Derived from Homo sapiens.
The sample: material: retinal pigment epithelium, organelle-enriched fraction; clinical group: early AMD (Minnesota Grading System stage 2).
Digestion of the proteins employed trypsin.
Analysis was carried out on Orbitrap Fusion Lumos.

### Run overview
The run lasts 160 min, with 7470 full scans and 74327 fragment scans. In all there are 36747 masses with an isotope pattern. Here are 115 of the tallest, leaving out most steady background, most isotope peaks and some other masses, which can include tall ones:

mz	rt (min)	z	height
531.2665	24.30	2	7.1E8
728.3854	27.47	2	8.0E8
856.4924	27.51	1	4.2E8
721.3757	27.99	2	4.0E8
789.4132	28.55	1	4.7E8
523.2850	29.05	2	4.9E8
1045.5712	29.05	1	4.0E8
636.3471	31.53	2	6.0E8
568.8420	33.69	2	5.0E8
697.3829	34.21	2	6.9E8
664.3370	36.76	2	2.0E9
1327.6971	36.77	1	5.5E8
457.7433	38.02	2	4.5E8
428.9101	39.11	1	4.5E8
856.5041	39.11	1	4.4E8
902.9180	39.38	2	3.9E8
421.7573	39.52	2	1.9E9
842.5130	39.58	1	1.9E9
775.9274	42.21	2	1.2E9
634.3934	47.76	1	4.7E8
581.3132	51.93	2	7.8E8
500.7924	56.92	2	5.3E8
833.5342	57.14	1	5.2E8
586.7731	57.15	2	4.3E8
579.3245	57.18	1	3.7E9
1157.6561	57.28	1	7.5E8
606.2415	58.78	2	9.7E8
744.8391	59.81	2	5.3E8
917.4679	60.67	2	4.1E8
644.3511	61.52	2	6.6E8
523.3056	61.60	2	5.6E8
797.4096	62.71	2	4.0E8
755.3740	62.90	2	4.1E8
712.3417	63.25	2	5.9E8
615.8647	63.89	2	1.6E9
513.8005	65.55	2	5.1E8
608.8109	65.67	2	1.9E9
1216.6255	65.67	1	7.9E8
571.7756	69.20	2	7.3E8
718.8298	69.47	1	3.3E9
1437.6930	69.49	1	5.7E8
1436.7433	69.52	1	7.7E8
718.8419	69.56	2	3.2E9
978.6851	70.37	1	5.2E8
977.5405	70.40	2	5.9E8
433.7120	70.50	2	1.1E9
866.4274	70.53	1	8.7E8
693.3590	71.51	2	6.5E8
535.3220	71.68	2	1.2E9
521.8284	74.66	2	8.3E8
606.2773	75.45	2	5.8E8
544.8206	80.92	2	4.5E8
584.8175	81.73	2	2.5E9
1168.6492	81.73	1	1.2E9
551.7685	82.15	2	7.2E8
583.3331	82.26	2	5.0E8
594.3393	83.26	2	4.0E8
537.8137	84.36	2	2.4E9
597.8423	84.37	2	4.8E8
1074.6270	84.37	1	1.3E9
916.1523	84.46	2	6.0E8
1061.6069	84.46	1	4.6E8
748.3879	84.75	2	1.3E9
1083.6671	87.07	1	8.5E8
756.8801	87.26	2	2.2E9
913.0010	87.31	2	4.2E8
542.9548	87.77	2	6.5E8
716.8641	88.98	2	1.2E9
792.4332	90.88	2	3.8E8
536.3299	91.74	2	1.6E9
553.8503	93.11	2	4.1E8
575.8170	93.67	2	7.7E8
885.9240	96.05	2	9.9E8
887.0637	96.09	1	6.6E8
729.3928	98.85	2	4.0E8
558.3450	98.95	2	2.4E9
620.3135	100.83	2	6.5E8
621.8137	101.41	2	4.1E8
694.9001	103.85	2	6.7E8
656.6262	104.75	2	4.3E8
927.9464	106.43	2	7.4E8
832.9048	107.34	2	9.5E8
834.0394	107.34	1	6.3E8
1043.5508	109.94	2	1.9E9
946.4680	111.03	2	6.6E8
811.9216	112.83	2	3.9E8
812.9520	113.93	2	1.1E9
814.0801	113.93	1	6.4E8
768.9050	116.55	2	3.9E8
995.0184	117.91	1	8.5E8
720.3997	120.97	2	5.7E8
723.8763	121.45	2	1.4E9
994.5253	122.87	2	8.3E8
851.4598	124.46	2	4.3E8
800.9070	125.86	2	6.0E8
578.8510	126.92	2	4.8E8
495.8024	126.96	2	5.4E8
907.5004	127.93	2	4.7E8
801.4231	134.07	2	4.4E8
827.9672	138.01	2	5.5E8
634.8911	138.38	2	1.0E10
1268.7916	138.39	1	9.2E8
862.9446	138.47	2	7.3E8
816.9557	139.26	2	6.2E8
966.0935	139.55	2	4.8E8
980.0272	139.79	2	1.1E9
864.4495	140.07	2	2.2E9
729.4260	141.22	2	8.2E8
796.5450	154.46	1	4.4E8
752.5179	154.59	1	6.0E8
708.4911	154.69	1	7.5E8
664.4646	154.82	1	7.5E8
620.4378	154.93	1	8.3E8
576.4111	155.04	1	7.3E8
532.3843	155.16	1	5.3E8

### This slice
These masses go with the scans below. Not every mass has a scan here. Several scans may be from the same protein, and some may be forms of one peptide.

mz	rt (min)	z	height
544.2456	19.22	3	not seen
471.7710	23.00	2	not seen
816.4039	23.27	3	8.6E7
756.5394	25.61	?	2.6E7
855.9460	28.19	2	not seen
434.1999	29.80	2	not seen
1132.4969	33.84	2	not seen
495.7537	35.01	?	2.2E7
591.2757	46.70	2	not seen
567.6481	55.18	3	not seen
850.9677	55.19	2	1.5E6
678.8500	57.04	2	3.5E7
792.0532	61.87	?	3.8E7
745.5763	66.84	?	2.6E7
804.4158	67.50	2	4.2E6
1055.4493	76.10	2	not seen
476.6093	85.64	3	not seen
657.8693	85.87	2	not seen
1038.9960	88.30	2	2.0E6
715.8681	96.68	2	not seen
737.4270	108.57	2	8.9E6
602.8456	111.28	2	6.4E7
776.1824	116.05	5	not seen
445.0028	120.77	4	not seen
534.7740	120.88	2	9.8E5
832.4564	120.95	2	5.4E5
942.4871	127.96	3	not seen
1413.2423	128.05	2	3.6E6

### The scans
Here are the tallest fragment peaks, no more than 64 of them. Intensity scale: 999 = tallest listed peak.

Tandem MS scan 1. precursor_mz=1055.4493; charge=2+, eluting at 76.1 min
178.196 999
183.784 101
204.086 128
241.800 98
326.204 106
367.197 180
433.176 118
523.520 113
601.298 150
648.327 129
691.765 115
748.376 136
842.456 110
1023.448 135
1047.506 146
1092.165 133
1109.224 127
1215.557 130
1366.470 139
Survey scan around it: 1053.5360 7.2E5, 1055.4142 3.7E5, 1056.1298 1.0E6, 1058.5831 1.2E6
Fragment ions:
- 367.197: y3
- 601.298: y5
- 1215.557: y10
- 433.176: b3
- 1023.448: precursor-CH4SO²⁺
Top candidate: [Acetyl]-M[Oxidation]KDDFAEEEEVQSFGYK (prob. 0.90)
From: Collectin-12 (COLEC12, Q5KU26)

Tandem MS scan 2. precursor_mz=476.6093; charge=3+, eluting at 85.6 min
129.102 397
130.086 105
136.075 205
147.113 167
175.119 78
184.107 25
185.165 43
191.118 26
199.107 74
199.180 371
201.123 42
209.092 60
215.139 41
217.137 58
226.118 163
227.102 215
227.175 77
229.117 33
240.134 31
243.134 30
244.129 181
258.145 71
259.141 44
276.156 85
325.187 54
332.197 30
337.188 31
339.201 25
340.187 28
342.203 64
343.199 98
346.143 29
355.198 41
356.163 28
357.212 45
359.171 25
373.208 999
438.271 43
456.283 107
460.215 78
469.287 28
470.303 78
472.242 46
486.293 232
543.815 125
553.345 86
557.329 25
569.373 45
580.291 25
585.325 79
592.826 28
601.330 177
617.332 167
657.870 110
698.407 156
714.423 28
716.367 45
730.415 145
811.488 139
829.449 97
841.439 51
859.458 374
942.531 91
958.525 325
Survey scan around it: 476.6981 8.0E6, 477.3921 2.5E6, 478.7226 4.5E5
Fragment ions:
- 147.113: y1
- 276.156: y2
- 373.208: y3
- 486.293: y4
- 617.332: y5
- 730.415: y6
- 859.458: y7
- 958.525: y8
- 543.815: y9²⁺
- 601.330: y10²⁺
- 657.870: y11²⁺
- 227.175: b2
- 342.203: b3
- 698.407: b6
- 811.488: b7
- 942.531: b8
- 129.102: y1-H2O
- 130.086: y1-NH3
- 258.145: y2-H2O
- 355.198: y3-H2O
- 199.180: a2
- 199.107: int PE-CO
- 201.123: int LD-CO
- 209.092: int PE-H2O
- 215.139: int EL-CO
- 227.102: int PE
- 229.117: int LD
- 243.134: int EL
- 244.129: int DK
- 340.187: int LPE
- 343.199: int DKV
- 357.212: int LDK
- 456.283: int LDKV
- 472.242: int DKVE
Top candidate: LLDKVELMLPEK (prob. 0.99)
From: Mitochondrial pyruvate carrier 2 (MPC2, O95563)

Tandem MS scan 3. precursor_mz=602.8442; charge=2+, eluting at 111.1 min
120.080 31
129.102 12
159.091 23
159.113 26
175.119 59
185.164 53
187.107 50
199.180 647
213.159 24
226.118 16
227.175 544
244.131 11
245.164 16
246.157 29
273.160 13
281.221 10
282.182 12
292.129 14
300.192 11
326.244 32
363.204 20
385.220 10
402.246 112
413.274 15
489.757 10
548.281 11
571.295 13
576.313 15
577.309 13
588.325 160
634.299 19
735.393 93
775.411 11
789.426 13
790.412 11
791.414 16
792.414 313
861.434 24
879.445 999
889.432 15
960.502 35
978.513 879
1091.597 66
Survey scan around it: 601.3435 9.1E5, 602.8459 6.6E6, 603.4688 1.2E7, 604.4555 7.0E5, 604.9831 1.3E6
Fragment ions:
- 175.119: y1
- 246.157: y2
- 402.246: y4
- 588.325: y5
- 735.393: y6
- 792.414: y7
- 879.445: y8
- 978.513: y9
- 489.757: y9²⁺
- 1091.597: y10
- 227.175: b2
- 326.244: b3
- 413.274: b4
- 385.220: y4-NH3
- 571.295: y5-NH3
- 861.434: y8-H2O
- 960.502: y9-H2O
- 199.180: a2
- 159.113: int VS-CO
- 185.164: int LV-CO
- 187.107: int VS
- 213.159: int LV
- 226.118: int VSG-H2O
- 244.131: int VSG
- 282.182: int LVS-H2O
- 292.129: int SGF
- 300.192: int LVS
- 120.080: Imm-F
- 159.091: Imm-W
Top candidate: LLVSGFWGVAR (prob. 0.99)
From: 7-dehydrocholesterol reductase (DHCR7, Q9UBM7)

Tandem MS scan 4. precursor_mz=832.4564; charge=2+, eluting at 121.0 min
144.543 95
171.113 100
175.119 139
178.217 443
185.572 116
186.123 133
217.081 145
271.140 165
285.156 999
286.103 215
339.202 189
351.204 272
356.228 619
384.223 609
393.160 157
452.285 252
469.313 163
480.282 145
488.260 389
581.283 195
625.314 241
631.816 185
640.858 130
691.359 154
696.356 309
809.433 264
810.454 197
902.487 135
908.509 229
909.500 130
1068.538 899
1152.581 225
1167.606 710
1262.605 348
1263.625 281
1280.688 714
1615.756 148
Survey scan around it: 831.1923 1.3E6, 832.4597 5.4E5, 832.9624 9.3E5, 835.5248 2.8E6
Fragment ions:
- 351.204: y3
- 488.260: y4
- 625.314: y5
- 696.356: y6
- 809.433: y7
- 908.509: y8
- 1068.538: y9
- 1167.606: y10
- 1280.688: y11
- 171.113: b2
- 285.156: b3
- 384.223: b4
- 186.123: y2-H2O
- 480.282: b5-NH3
- 356.228: a4
- 271.140: int GNV
Top candidate: LGNVLVC[Carbamidomethyl]VLAHHFGK (prob. 0.99)
From: Hemoglobin subunit beta (HBB, P68871) (or a close relative)

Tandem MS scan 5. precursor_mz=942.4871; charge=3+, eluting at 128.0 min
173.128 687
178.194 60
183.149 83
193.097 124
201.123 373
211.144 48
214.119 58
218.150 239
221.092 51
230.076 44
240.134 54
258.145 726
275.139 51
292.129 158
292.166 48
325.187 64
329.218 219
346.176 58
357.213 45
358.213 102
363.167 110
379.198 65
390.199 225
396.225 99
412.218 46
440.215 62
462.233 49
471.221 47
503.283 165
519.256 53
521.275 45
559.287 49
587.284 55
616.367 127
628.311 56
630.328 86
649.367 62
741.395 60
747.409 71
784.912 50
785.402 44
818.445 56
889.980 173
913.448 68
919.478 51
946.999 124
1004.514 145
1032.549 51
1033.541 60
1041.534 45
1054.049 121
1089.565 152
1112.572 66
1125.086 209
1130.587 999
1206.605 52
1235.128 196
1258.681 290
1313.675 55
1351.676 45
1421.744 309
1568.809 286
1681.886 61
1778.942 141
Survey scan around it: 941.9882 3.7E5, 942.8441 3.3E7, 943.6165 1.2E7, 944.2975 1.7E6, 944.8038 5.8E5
Fragment ions:
- 218.150: y2
- 390.199: y4
- 503.283: y5
- 616.367: y6
- 747.409: y7
- 1033.541: y10
- 1130.587: y11
- 1258.681: y12
- 1421.744: y13
- 1568.809: y14
- 784.912: y14²⁺
- 1681.886: y15
- 1778.942: y16
- 889.980: y16²⁺
- 946.999: y17²⁺
- 1054.049: y19²⁺
- 1089.565: y20²⁺
- 1125.086: y21²⁺
- 1235.128: y23²⁺
- 201.123: b2
- 258.145: b3
- 357.213: b4
- 818.445: b9
- 1004.514: b19²⁺
- 1112.572: y11-H2O
- 240.134: b3-H2O
- 396.225: b5-H2O
- 559.287: b6-H2O
- 630.328: b7-H2O
- 173.128: a2
- 329.218: a4
- 183.149: int PI-CO
- 193.097: int GY-CO
- 211.144: int PI
- 214.119: int GVG
- 221.092: int GY
- 230.076: int DN
- 292.129: int GYA
- 292.166: int YK
- 325.187: int NPI
- 358.213: int PIF
- 363.167: int GYAA
- 440.215: int DNPI
- 521.275: int PIFY
- 628.311: int PNTAML
- 649.367: int PIFYK
Top candidate: SLGVGYAAVDNPIFYKPNTAMLLGDAK (prob. 0.99)
From: NAD(P) transhydrogenase, mitochondrial (NNT, Q13423)

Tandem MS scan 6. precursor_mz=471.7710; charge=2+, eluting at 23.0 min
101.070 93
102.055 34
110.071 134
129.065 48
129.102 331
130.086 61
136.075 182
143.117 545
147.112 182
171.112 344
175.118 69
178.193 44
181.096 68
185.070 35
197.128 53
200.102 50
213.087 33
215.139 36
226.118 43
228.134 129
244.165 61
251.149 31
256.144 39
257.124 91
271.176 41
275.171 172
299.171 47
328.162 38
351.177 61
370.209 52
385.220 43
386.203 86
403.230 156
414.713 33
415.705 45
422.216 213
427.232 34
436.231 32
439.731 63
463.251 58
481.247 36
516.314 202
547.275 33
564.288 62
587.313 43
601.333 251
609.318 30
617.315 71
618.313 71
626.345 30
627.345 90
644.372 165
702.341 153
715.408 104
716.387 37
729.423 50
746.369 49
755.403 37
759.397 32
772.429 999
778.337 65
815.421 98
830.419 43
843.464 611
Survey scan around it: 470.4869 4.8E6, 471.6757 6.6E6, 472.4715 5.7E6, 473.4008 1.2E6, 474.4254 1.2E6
Fragment ions:
- 147.112: y1
- 275.171: y3
- 403.230: y4
- 516.314: y5
- 644.372: y6
- 715.408: y7
- 772.429: y8
- 843.464: y9
- 171.112: b2
- 228.134: b3
- 299.171: b4
- 427.232: b5
- 129.102: y1-H2O
- 130.086: y1-NH3
- 385.220: y4-H2O
- 386.203: y4-NH3
- 627.345: y6-NH3
- 755.403: y8-NH3
- 143.117: a2
- 271.176: a4
- 129.065: int AG
- 200.102: int AQ
- 257.124: int GAQ
- 328.162: int AGAQ
- 370.209: int QIQ
- 101.070: Imm-Q
Top candidate: VAGAQIQGAK (prob. 0.99)
From: NAD(P) transhydrogenase, mitochondrial (NNT, Q13423)

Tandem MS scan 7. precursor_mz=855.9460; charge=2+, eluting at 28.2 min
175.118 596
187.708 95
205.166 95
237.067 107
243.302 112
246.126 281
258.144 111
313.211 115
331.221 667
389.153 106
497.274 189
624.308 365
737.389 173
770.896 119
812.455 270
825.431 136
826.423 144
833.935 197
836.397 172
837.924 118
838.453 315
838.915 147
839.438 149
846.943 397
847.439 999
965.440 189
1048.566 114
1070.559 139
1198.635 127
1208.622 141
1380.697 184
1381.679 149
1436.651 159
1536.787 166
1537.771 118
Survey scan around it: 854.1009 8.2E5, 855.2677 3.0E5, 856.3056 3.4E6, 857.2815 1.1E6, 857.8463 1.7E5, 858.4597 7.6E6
Fragment ions:
- 175.118: y1
- 331.221: y2
- 770.896: y13²⁺
- 258.144: b3
- 624.308: b6
- 737.389: b7
- 838.453: b8
- 1208.622: b11
- 1380.697: b13
- 1536.787: b14
- 313.211: y2-H2O
- 1070.559: y9-NH3
- 1198.635: y10-NH3
- 846.943: precursor-H2O²⁺
- 847.439: precursor-NH3²⁺
Top candidate: AVSTHQITQLEGDRR (prob. 0.99)
From: Syntaxin-8 (STX8, Q9UNK0)

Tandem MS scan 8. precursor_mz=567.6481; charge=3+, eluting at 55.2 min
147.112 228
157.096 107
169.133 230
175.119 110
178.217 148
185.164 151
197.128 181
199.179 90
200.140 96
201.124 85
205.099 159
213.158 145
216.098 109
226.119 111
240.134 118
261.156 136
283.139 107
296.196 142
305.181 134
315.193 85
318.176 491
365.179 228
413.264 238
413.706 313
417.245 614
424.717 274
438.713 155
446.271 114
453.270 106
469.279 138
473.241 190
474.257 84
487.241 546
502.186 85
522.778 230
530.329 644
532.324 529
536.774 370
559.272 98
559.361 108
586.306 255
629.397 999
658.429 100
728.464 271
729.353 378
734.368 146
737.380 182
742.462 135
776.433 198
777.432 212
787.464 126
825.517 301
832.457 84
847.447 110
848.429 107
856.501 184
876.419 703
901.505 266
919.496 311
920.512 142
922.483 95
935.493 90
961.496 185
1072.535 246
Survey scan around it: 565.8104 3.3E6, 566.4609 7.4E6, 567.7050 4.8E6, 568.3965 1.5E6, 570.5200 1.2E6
Fragment ions:
- 147.112: y1
- 261.156: y2
- 318.176: y3
- 417.245: y4
- 530.329: y5
- 629.397: y6
- 728.464: y7
- 825.517: y8
- 413.264: y8²⁺
- 737.380: y13²⁺
- 729.353: b6
- 365.179: b6²⁺
- 876.419: b7
- 438.713: b7²⁺
- 487.241: b8²⁺
- 1072.535: b9
- 536.774: b9²⁺
- 586.306: b10²⁺
- 848.429: a7
- 157.096: int VG
- 169.133: int PV-CO
- 185.164: int VL-CO
- 197.128: int PV
- 213.158: int VL
- 296.196: int PVV
- 502.186: int DRDD
Top candidate: VKDRDDFPVVLVGNK (prob. 0.99)
From: Ras-related protein R-Ras (RRAS, P10301)

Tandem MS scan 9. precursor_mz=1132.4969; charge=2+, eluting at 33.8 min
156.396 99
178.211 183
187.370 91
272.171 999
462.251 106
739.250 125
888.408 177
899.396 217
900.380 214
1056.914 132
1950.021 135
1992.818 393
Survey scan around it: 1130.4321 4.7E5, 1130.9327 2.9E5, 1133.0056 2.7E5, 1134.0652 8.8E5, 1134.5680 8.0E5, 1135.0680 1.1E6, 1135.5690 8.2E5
Fragment ions:
- 272.171: y2
- 1992.818: b16
Top candidate: FTGNFFYNYM[Oxidation]MGIEFNPR (prob. 0.30) or FTGNFFYNYMM[Oxidation]GIEFNPR (prob. 0.25)
The site of the modification is ambiguous.
From: 7-dehydrocholesterol reductase (DHCR7, Q9UBM7), if the peptide is right

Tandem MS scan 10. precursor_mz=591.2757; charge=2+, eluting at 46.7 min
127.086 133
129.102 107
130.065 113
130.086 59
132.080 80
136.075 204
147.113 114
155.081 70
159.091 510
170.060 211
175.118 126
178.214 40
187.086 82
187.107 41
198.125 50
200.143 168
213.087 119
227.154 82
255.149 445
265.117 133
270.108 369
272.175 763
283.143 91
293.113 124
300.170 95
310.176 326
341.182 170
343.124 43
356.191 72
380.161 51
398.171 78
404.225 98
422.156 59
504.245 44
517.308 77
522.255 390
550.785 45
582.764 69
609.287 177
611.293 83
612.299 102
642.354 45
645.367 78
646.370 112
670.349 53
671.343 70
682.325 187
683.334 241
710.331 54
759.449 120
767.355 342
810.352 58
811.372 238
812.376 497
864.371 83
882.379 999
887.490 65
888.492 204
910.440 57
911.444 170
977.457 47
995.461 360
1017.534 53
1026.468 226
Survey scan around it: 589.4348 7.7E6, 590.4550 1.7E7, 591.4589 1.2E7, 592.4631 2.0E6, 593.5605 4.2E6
Fragment ions:
- 147.113: y1
- 310.176: y2
- 522.255: y4
- 609.287: y5
- 710.331: y6
- 767.355: y7
- 882.379: y8
- 995.461: y9
- 300.170: b2
- 129.102: y1-H2O
- 130.086: y1-NH3
- 504.245: y4-H2O
- 864.371: y8-H2O
- 977.457: y9-H2O
- 272.175: a2
- 582.764: precursor-NH3²⁺
- 213.087: int PD
- 136.075: Imm-Y
- 159.091: Imm-W
Top candidate: WLDGTSPDYK (prob. 0.99)
From: Collectin-12 (COLEC12, Q5KU26)
Probable second peptide in the scan: YEELQITAGR [z=2] - y1 175.118, b2 293.113, y4 404.225, b3 422.156, y5 517.308, y6 645.367, y8 887.490

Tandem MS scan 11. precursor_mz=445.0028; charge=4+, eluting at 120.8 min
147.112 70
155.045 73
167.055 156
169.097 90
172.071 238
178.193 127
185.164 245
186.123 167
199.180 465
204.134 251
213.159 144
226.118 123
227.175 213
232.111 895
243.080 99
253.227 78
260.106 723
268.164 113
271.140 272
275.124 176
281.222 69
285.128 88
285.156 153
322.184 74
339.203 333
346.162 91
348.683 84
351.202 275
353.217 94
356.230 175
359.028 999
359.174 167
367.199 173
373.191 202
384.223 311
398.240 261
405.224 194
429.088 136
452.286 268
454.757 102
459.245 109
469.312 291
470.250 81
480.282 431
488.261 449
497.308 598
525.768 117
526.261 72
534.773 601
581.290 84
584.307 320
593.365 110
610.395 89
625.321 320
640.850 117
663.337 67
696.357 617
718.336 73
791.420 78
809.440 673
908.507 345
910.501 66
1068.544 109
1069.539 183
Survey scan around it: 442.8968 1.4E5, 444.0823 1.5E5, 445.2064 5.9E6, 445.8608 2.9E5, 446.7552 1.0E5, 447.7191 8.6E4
Relative to scan 4, this peptide measures about 113.08 Da heavier. The peaks in common include that scan's y3, y4, y5, y6, y7, y8 and y9. Moved by the same mass: that scan's b3 to 398.240 (b4 here), b4 to 497.308 (b5 here).
Fragment ions:
- 147.112: y1
- 204.134: y2
- 351.202: y3
- 488.261: y4
- 625.321: y5
- 696.357: y6
- 348.683: y6²⁺
- 809.440: y7
- 405.224: y7²⁺
- 908.507: y8
- 454.757: y8²⁺
- 1068.544: y9
- 534.773: y9²⁺
- 584.307: y10²⁺
- 640.850: y11²⁺
- 227.175: b2
- 398.240: b4
- 497.308: b5
- 610.395: b6
- 186.123: y2-H2O
- 470.250: y4-H2O
- 526.261: y9-NH3²⁺
- 480.282: b5-NH3
- 593.365: b6-NH3
- 199.180: a2
- 469.312: a5
- 172.071: int GN
- 185.164: int VL-CO
- 213.159: int VL
- 232.111: int VC[Carbamidomethyl]-CO
- 260.106: int VC[Carbamidomethyl]
- 271.140: int GNV
- 275.124: int HH
- 285.156: int LGN
- 322.184: int LAH
- 346.162: int AHH
- 359.174: int VC[Carbamidomethyl]V
- 373.191: int LVC[Carbamidomethyl]
- 384.223: int LGNV
- 459.245: int LAHH
Top candidate: LLGNVLVC[Carbamidomethyl]VLAHHFGK (prob. 0.99)
From: Hemoglobin subunit beta (HBB, P68871) (or a close relative)

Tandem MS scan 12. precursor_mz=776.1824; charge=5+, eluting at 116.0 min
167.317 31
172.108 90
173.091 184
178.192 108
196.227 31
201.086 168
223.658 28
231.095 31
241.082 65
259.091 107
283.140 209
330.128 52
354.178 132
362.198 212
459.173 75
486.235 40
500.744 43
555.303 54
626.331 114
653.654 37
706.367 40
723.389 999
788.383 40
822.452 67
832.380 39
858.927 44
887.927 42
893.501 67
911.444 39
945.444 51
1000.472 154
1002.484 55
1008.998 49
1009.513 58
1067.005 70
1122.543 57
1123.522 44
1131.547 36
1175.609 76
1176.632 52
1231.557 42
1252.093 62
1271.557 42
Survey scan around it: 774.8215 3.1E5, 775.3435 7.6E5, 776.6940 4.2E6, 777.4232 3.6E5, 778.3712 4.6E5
Fragment ions:
- 555.303: y5
- 626.331: y6
- 723.389: y7
- 362.198: y7²⁺
- 822.452: y8
- 893.501: y9
- 1175.609: y12
- 201.086: b2
- 330.128: b3
- 459.173: b4
- 706.367: y7-NH3
- 173.091: a2
- 241.082: int EE-H2O
- 259.091: int EE
- 283.140: int QPG
- 354.178: int PGQA
Top candidate: AEEELDAEVLEVFHPTHEWQALQPGQAVPAGSHVR (prob. 0.90)
From: Nucleotide exchange factor SIL1 (SIL1, Q9H173)

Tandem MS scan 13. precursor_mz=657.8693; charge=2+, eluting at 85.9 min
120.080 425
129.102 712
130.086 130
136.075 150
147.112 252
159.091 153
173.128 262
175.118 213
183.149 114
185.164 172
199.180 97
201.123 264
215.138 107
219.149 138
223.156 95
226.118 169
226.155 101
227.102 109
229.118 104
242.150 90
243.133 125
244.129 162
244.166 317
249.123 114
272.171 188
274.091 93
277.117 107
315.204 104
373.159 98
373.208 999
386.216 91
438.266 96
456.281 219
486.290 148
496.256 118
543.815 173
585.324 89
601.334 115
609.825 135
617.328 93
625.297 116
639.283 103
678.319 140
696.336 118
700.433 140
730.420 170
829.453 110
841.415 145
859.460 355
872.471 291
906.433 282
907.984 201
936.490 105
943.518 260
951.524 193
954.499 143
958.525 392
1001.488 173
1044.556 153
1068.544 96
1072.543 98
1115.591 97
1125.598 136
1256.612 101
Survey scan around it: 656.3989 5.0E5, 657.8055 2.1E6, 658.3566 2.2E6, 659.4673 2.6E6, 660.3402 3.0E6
Relative to scan 2, the neutral mass is about 113.08 Da lighter. Shared peaks include scan 2's y3, y4, y5, y6, y7, y8, y9²⁺ and y10²⁺. Shifted by that mass: scan 2's b3 to 229.118 (b2 here), b6 to 585.324 (b5 here), b8 to 829.453 (b7 here).
Fragment ions:
- 147.112: y1
- 373.208: y3
- 486.290: y4
- 617.328: y5
- 730.420: y6
- 859.460: y7
- 958.525: y8
- 543.815: y9²⁺
- 601.334: y10²⁺
- 229.118: b2
- 456.281: b4
- 585.324: b5
- 829.453: b7
- 129.102: y1-H2O
- 130.086: y1-NH3
- 438.266: b4-H2O
- 201.123: a2
Top candidate: LDKVELMLPEK (prob. 0.99)
From: Mitochondrial pyruvate carrier 2 (MPC2, O95563)

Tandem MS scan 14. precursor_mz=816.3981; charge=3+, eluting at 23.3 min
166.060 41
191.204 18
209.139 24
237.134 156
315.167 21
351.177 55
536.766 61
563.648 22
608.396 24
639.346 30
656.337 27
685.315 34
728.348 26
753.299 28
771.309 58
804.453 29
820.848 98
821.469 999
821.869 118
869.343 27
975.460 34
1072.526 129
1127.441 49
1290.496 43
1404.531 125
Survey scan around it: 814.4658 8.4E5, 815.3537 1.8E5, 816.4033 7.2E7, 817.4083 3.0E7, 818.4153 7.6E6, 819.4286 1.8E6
Fragment ions: none
Top candidate: not identified

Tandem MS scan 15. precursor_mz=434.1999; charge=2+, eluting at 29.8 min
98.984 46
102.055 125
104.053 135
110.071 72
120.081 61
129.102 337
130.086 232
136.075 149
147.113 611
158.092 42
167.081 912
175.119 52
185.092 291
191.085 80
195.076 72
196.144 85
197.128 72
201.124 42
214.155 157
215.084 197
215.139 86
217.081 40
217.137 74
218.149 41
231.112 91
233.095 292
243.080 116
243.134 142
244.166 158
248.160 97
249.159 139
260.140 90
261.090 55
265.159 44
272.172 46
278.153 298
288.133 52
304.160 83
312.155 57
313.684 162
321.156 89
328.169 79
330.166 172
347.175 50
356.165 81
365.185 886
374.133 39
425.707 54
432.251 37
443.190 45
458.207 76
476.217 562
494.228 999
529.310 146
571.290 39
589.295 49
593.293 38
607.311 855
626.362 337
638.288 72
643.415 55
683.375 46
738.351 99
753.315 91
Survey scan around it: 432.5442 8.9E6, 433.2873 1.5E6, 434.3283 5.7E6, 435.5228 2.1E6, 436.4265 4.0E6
Fragment ions:
- 147.113: y1
- 278.153: y2
- 365.185: y3
- 494.228: y4
- 607.311: y5
- 304.160: y5²⁺
- 738.351: y6
- 261.090: b2
- 129.102: y1-H2O
- 130.086: y1-NH3
- 260.140: y2-H2O
- 347.175: y3-H2O
- 476.217: y4-H2O
- 589.295: y5-H2O
- 243.080: b2-H2O
- 356.165: b3-H2O
- 102.055: a1
- 233.095: a2
- 215.139: int IE-CO
- 217.081: int ES
- 243.134: int IE
- 312.155: int IES-H2O
- 330.166: int IES
- 104.053: Imm-M
Top candidate: EMIESMK (prob. 0.99)
From: NAD(P) transhydrogenase, mitochondrial (NNT, Q13423)

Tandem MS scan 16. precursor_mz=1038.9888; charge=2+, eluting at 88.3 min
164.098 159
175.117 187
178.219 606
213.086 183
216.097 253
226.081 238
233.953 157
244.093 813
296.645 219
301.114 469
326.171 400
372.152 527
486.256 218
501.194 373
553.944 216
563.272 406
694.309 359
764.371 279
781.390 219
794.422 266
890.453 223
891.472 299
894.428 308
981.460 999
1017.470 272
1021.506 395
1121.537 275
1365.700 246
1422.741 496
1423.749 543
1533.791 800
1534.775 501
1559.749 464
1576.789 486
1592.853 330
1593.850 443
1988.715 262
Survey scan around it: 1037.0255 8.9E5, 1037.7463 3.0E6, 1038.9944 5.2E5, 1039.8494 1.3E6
Fragment ions:
- 563.272: y5
- 694.309: y6
- 894.428: y8
- 981.460: y9
- 244.093: b2
- 301.114: b3
- 372.152: b4
- 501.194: b5
- 226.081: b2-H2O
- 216.097: a2
- 326.171: int PDL
Top candidate: NEGAEPDLIRSSLMSEEAK selected as M+1 (prob. 0.85)
From: Syntaxin-8 (STX8, Q9UNK0)

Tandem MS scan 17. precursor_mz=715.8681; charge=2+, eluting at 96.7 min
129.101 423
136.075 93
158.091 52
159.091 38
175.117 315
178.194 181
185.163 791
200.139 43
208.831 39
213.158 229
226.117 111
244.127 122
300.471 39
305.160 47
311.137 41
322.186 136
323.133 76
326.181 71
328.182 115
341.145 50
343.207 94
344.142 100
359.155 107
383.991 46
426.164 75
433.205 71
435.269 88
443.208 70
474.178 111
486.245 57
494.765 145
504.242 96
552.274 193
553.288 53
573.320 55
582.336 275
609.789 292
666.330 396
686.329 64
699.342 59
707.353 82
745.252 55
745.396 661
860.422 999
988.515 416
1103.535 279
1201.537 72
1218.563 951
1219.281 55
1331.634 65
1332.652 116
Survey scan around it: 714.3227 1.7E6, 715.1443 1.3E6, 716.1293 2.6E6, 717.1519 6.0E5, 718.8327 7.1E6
Fragment ions:
- 175.117: y1
- 322.186: y2
- 435.269: y3
- 582.336: y4
- 745.396: y5
- 860.422: y6
- 988.515: y7
- 494.765: y7²⁺
- 1103.535: y8
- 552.274: y8²⁺
- 1218.563: y9
- 609.789: y9²⁺
- 1331.634: y10
- 666.330: y10²⁺
- 213.158: b2
- 328.182: b3
- 443.208: b4
- 686.329: b6
- 158.091: y1-NH3
- 305.160: y2-NH3
- 486.245: y7-NH3²⁺
- 1201.537: y9-NH3
- 553.288: b5-H2O
- 185.163: a2
- 707.353: precursor-NH3²⁺
- 244.127: int DK
- 311.137: int YF
- 344.142: int LDD
- 359.155: int DDK
- 426.164: int DYF
- 474.178: int DDKD
- 136.075: Imm-Y
Top candidate: VLDDKDYFLFR (prob. 0.99)
From: 10 kDa heat shock protein, mitochondrial (HSPE1, P61604)

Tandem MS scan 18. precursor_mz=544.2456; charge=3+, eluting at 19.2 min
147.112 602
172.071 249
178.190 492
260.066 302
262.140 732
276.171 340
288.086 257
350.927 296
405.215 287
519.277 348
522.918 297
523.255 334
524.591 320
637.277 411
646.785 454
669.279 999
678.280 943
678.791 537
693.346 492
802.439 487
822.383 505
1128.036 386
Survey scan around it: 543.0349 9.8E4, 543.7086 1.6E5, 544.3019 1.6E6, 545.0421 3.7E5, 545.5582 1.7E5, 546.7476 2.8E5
Fragment ions:
- 147.112: y1
- 262.140: y2
- 519.277: y4
- 693.346: y6
- 822.383: y7
- 678.280: y12²⁺
- 276.171: b2
- 405.215: b3
- 669.279: y12-H2O²⁺
- 522.918: precursor-CH4SO³⁺
- 523.255: precursor-CH4SO³⁺ 13C
Top candidate: FKEGAEM[Oxidation]ESSKEDK (prob. 0.99)
From: Nucleotide exchange factor SIL1 (SIL1, Q9H173)

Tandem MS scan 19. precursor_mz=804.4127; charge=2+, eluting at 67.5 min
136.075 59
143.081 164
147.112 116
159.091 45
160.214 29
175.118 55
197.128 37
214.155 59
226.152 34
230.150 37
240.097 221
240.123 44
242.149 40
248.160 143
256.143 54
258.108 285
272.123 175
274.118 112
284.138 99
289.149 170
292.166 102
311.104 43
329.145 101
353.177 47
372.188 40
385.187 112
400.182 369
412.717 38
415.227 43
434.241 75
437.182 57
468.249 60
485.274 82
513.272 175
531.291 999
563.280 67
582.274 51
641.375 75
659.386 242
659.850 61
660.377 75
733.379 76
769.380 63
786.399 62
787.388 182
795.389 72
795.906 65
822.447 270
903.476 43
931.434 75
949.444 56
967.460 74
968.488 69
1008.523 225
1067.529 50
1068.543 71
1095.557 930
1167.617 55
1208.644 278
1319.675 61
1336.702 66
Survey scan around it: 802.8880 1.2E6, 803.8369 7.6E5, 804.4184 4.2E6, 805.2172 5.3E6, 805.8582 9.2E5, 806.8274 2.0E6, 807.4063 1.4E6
Fragment ions:
- 147.112: y1
- 248.160: y2
- 434.241: y3
- 531.291: y4
- 659.386: y5
- 822.447: y6
- 1008.523: y7
- 1095.557: y8
- 1208.644: y9
- 1336.702: y10
- 733.379: y11²⁺
- 143.081: b2
- 272.123: b3
- 400.182: b4
- 513.272: b5
- 949.444: b8
- 230.150: y2-H2O
- 641.375: y5-H2O
- 1319.675: y10-NH3
- 659.850: y10-H2O²⁺
- 931.434: b8-H2O
- 372.188: a4
- 485.274: a5
- 795.906: precursor-NH3²⁺
- 214.155: int QI-CO
- 226.152: int KP
- 240.097: int EQ-H2O
- 242.149: int QI
- 256.143: int PW-CO
- 258.108: int EQ
- 274.118: int SW
- 284.138: int PW
- 292.166: int YK
- 329.145: int AEQ
- 385.187: int PWT
- 437.182: int SWY
- 136.075: Imm-Y
- 159.091: Imm-W
Top candidate: AAEQISWYKPWTK (prob. 0.99)
From: Acyl-CoA synthetase short-chain family member 3, mitochondrial (ACSS3, Q9H6R3)

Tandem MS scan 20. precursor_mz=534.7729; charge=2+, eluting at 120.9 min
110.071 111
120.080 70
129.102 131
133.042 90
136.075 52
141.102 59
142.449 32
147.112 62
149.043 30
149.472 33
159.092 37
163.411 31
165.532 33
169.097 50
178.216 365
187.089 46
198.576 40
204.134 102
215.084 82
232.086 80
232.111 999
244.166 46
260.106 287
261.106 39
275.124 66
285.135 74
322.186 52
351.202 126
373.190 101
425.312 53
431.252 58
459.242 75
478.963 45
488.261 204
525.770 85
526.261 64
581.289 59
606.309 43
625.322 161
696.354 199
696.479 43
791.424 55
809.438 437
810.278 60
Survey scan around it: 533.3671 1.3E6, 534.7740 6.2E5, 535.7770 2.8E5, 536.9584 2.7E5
Compared with scan 4, the neutral mass is about 595.37 Da lighter. The peaks in common include that scan's y3, y4, y5, y6 and y7.
Fragment ions:
- 147.112: y1
- 204.134: y2
- 351.202: y3
- 488.261: y4
- 625.322: y5
- 696.354: y6
- 809.438: y7
- 260.106: b2
- 373.190: b3
- 581.289: b5
- 129.102: y1-H2O
- 133.042: a1
- 232.111: a2
- 525.770: precursor-H2O²⁺
- 526.261: precursor-NH3²⁺
- 275.124: int HH
- 285.135: int HF
- 322.186: int LAH
- 459.242: int LAHH
- 110.071: Imm-H
- 120.080: Imm-F
Top candidate: C[Carbamidomethyl]VLAHHFGK (prob. 0.99)
From: Hemoglobin subunit beta (HBB, P68871) (or a close relative)

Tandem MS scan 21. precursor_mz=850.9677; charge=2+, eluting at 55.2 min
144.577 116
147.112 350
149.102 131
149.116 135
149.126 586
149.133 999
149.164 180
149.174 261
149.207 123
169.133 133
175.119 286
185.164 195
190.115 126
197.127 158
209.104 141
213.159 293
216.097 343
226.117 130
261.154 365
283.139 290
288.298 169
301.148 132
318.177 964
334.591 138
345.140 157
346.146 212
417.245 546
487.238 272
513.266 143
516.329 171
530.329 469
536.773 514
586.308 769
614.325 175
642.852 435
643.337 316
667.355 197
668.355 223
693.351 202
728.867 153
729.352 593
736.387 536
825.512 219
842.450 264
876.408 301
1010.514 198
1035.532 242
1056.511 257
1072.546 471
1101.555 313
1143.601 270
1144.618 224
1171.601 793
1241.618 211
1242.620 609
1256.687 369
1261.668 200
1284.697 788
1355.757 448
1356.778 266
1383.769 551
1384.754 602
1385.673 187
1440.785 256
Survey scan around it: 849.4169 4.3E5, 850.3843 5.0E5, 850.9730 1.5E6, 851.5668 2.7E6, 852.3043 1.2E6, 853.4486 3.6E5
Same neutral mass as scan 8, at another charge and at about the same time. The peaks in common include scan 8's b9²⁺, b10²⁺, y1, y2, y3, y4, y5 and y8.
Fragment ions:
- 147.112: y1
- 261.154: y2
- 318.177: y3
- 417.245: y4
- 530.329: y5
- 825.512: y8
- 614.325: b5
- 729.352: b6
- 876.408: b7
- 487.238: b8²⁺
- 1072.546: b9
- 536.773: b9²⁺
- 1171.601: b10
- 586.308: b10²⁺
- 1284.697: b11
- 642.852: b11²⁺
- 1383.769: b12
- 1440.785: b13
- 301.148: y3-NH3
- 728.867: y13-NH3²⁺
- 1355.757: a12
- 842.450: precursor-NH3²⁺
- 169.133: int PV-CO
- 185.164: int VL-CO
- 197.127: int PV
- 213.159: int VL
Top candidate: VKDRDDFPVVLVGNK (prob. 0.99)
From: Ras-related protein R-Ras (RRAS, P10301)

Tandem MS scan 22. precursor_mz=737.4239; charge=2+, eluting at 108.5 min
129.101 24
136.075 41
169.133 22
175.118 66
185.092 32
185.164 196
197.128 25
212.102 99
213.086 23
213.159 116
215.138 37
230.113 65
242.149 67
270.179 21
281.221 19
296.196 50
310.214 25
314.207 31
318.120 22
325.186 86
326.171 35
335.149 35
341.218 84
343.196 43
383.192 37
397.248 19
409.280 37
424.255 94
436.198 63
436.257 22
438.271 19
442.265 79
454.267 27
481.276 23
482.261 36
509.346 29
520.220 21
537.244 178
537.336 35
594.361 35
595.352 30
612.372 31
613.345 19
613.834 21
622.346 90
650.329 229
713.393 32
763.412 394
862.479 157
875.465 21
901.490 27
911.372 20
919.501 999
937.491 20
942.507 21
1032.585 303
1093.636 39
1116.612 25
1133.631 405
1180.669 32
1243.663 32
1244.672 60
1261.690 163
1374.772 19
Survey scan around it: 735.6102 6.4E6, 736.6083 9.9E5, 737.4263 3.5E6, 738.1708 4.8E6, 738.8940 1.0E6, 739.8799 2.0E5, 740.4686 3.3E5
Fragment ions:
- 175.118: y1
- 335.149: y2
- 436.198: y3
- 537.244: y4
- 650.329: y5
- 763.412: y6
- 862.479: y7
- 919.501: y8
- 1032.585: y9
- 1133.631: y10
- 1261.690: y11
- 1374.772: y12
- 213.159: b2
- 341.218: b3
- 442.265: b4
- 612.372: b6
- 318.120: y2-NH3
- 520.220: y4-NH3
- 901.490: y8-H2O
- 1116.612: y10-NH3
- 1244.672: y11-NH3
- 622.346: y11-H2O²⁺
- 424.255: b4-H2O
- 537.336: b5-H2O
- 594.361: b6-H2O
- 185.164: a2
- 197.128: int TL-H2O
- 212.102: int QT-H2O
- 215.138: int TL
- 230.113: int QT
- 242.149: int LQ
- 270.179: int LGV
- 325.186: int LQT-H2O
- 343.196: int LQT
Top candidate: VLQTLGVLLTTC[Carbamidomethyl]R (prob. 0.99)
From: Nucleotide exchange factor SIL1 (SIL1, Q9H173)

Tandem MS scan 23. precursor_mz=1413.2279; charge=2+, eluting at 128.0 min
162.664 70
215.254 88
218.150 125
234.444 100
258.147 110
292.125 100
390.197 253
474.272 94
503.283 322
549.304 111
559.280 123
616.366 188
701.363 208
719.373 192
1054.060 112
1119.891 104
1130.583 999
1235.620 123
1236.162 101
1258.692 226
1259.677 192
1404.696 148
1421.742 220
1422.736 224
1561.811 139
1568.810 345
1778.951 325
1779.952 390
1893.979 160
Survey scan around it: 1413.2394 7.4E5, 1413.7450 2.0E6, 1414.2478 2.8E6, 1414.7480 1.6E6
The same neutral mass as scan 5, in a different charge state and at about the same time. Recurring here: that scan's y5, y6, y11, y12, y13, y14, y16 and y19²⁺.
Fragment ions:
- 218.150: y2
- 390.197: y4
- 503.283: y5
- 616.366: y6
- 1130.583: y11
- 1258.692: y12
- 1421.742: y13
- 1568.810: y14
- 1778.951: y16
- 1054.060: y19²⁺
- 258.147: b3
- 719.373: b8
- 1404.696: b14
- 559.280: b6-H2O
- 701.363: b8-H2O
- 1422.736: y13 13C
- 1779.952: y16 13C
Top candidate: SLGVGYAAVDNPIFYKPNTAMLLGDAK (prob. 0.90)
From: NAD(P) transhydrogenase, mitochondrial (NNT, Q13423)

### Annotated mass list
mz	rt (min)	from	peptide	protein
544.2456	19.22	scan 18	FKEGAEM[Oxidation]ESSKEDK	SIL1
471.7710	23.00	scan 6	VAGAQIQGAK	NNT
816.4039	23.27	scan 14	unknown	-
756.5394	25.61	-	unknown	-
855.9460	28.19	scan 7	AVSTHQITQLEGDRR	STX8
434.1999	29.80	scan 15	EMIESMK	NNT
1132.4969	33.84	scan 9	FTGNFFYNYM[Oxidation]MGIEFNPR (only a guess)	DHCR7, if the peptide is right
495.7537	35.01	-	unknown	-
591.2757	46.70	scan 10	WLDGTSPDYK	COLEC12
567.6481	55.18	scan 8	VKDRDDFPVVLVGNK	RRAS
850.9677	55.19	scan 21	VKDRDDFPVVLVGNK	RRAS
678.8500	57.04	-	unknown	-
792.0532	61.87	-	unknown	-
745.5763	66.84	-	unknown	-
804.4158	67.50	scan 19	AAEQISWYKPWTK	ACSS3
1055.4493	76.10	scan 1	[Acetyl]-M[Oxidation]KDDFAEEEEVQSFGYK	COLEC12
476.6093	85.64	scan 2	LLDKVELMLPEK	MPC2
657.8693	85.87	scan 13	LDKVELMLPEK	MPC2
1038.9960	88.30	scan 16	NEGAEPDLIRSSLMSEEAK selected as M+1	STX8
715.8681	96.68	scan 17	VLDDKDYFLFR	HSPE1
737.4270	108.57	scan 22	VLQTLGVLLTTC[Carbamidomethyl]R	SIL1
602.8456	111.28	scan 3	LLVSGFWGVAR	DHCR7
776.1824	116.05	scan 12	AEEELDAEVLEVFHPTHEWQALQPGQAVPAGSHVR	SIL1
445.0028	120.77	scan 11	LLGNVLVC[Carbamidomethyl]VLAHHFGK	HBB (or a close relative)
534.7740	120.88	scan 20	C[Carbamidomethyl]VLAHHFGK	HBB (or a close relative)
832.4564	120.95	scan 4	LGNVLVC[Carbamidomethyl]VLAHHFGK	HBB (or a close relative)
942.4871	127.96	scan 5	SLGVGYAAVDNPIFYKPNTAMLLGDAK	NNT
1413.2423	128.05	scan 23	SLGVGYAAVDNPIFYKPNTAMLLGDAK	NNT

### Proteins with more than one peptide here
- Scans 1 and 10: 2 peptides of Collectin-12 (COLEC12, Q5KU26). These scans cover residues 1-17 and 679-688 of its 742 residues.
- Scans 2 and 13: 2 peptides of Mitochondrial pyruvate carrier 2 (MPC2, O95563). These scans cover residues 16-27 of its 127 residues.
- Scans 4, 11 and 20: 3 peptides of Hemoglobin subunit beta (HBB, P68871). These scans cover residues 106-121 of its 147 residues.
- Scans 5, 6, 15 and 23: 3 peptides of NAD(P) transhydrogenase, mitochondrial (NNT, Q13423). These scans cover residues 108-117, 332-338 and 1044-1070 of its 1086 residues.
- Scans 7 and 16: 2 peptides of Syntaxin-8 (STX8, Q9UNK0). These scans cover residues 65-79 and 99-117 of its 236 residues.
- Scans 12, 18 and 22: 3 peptides of Nucleotide exchange factor SIL1 (SIL1, Q9H173). These scans cover residues 58-92, 138-151 and 397-409 of its 461 residues.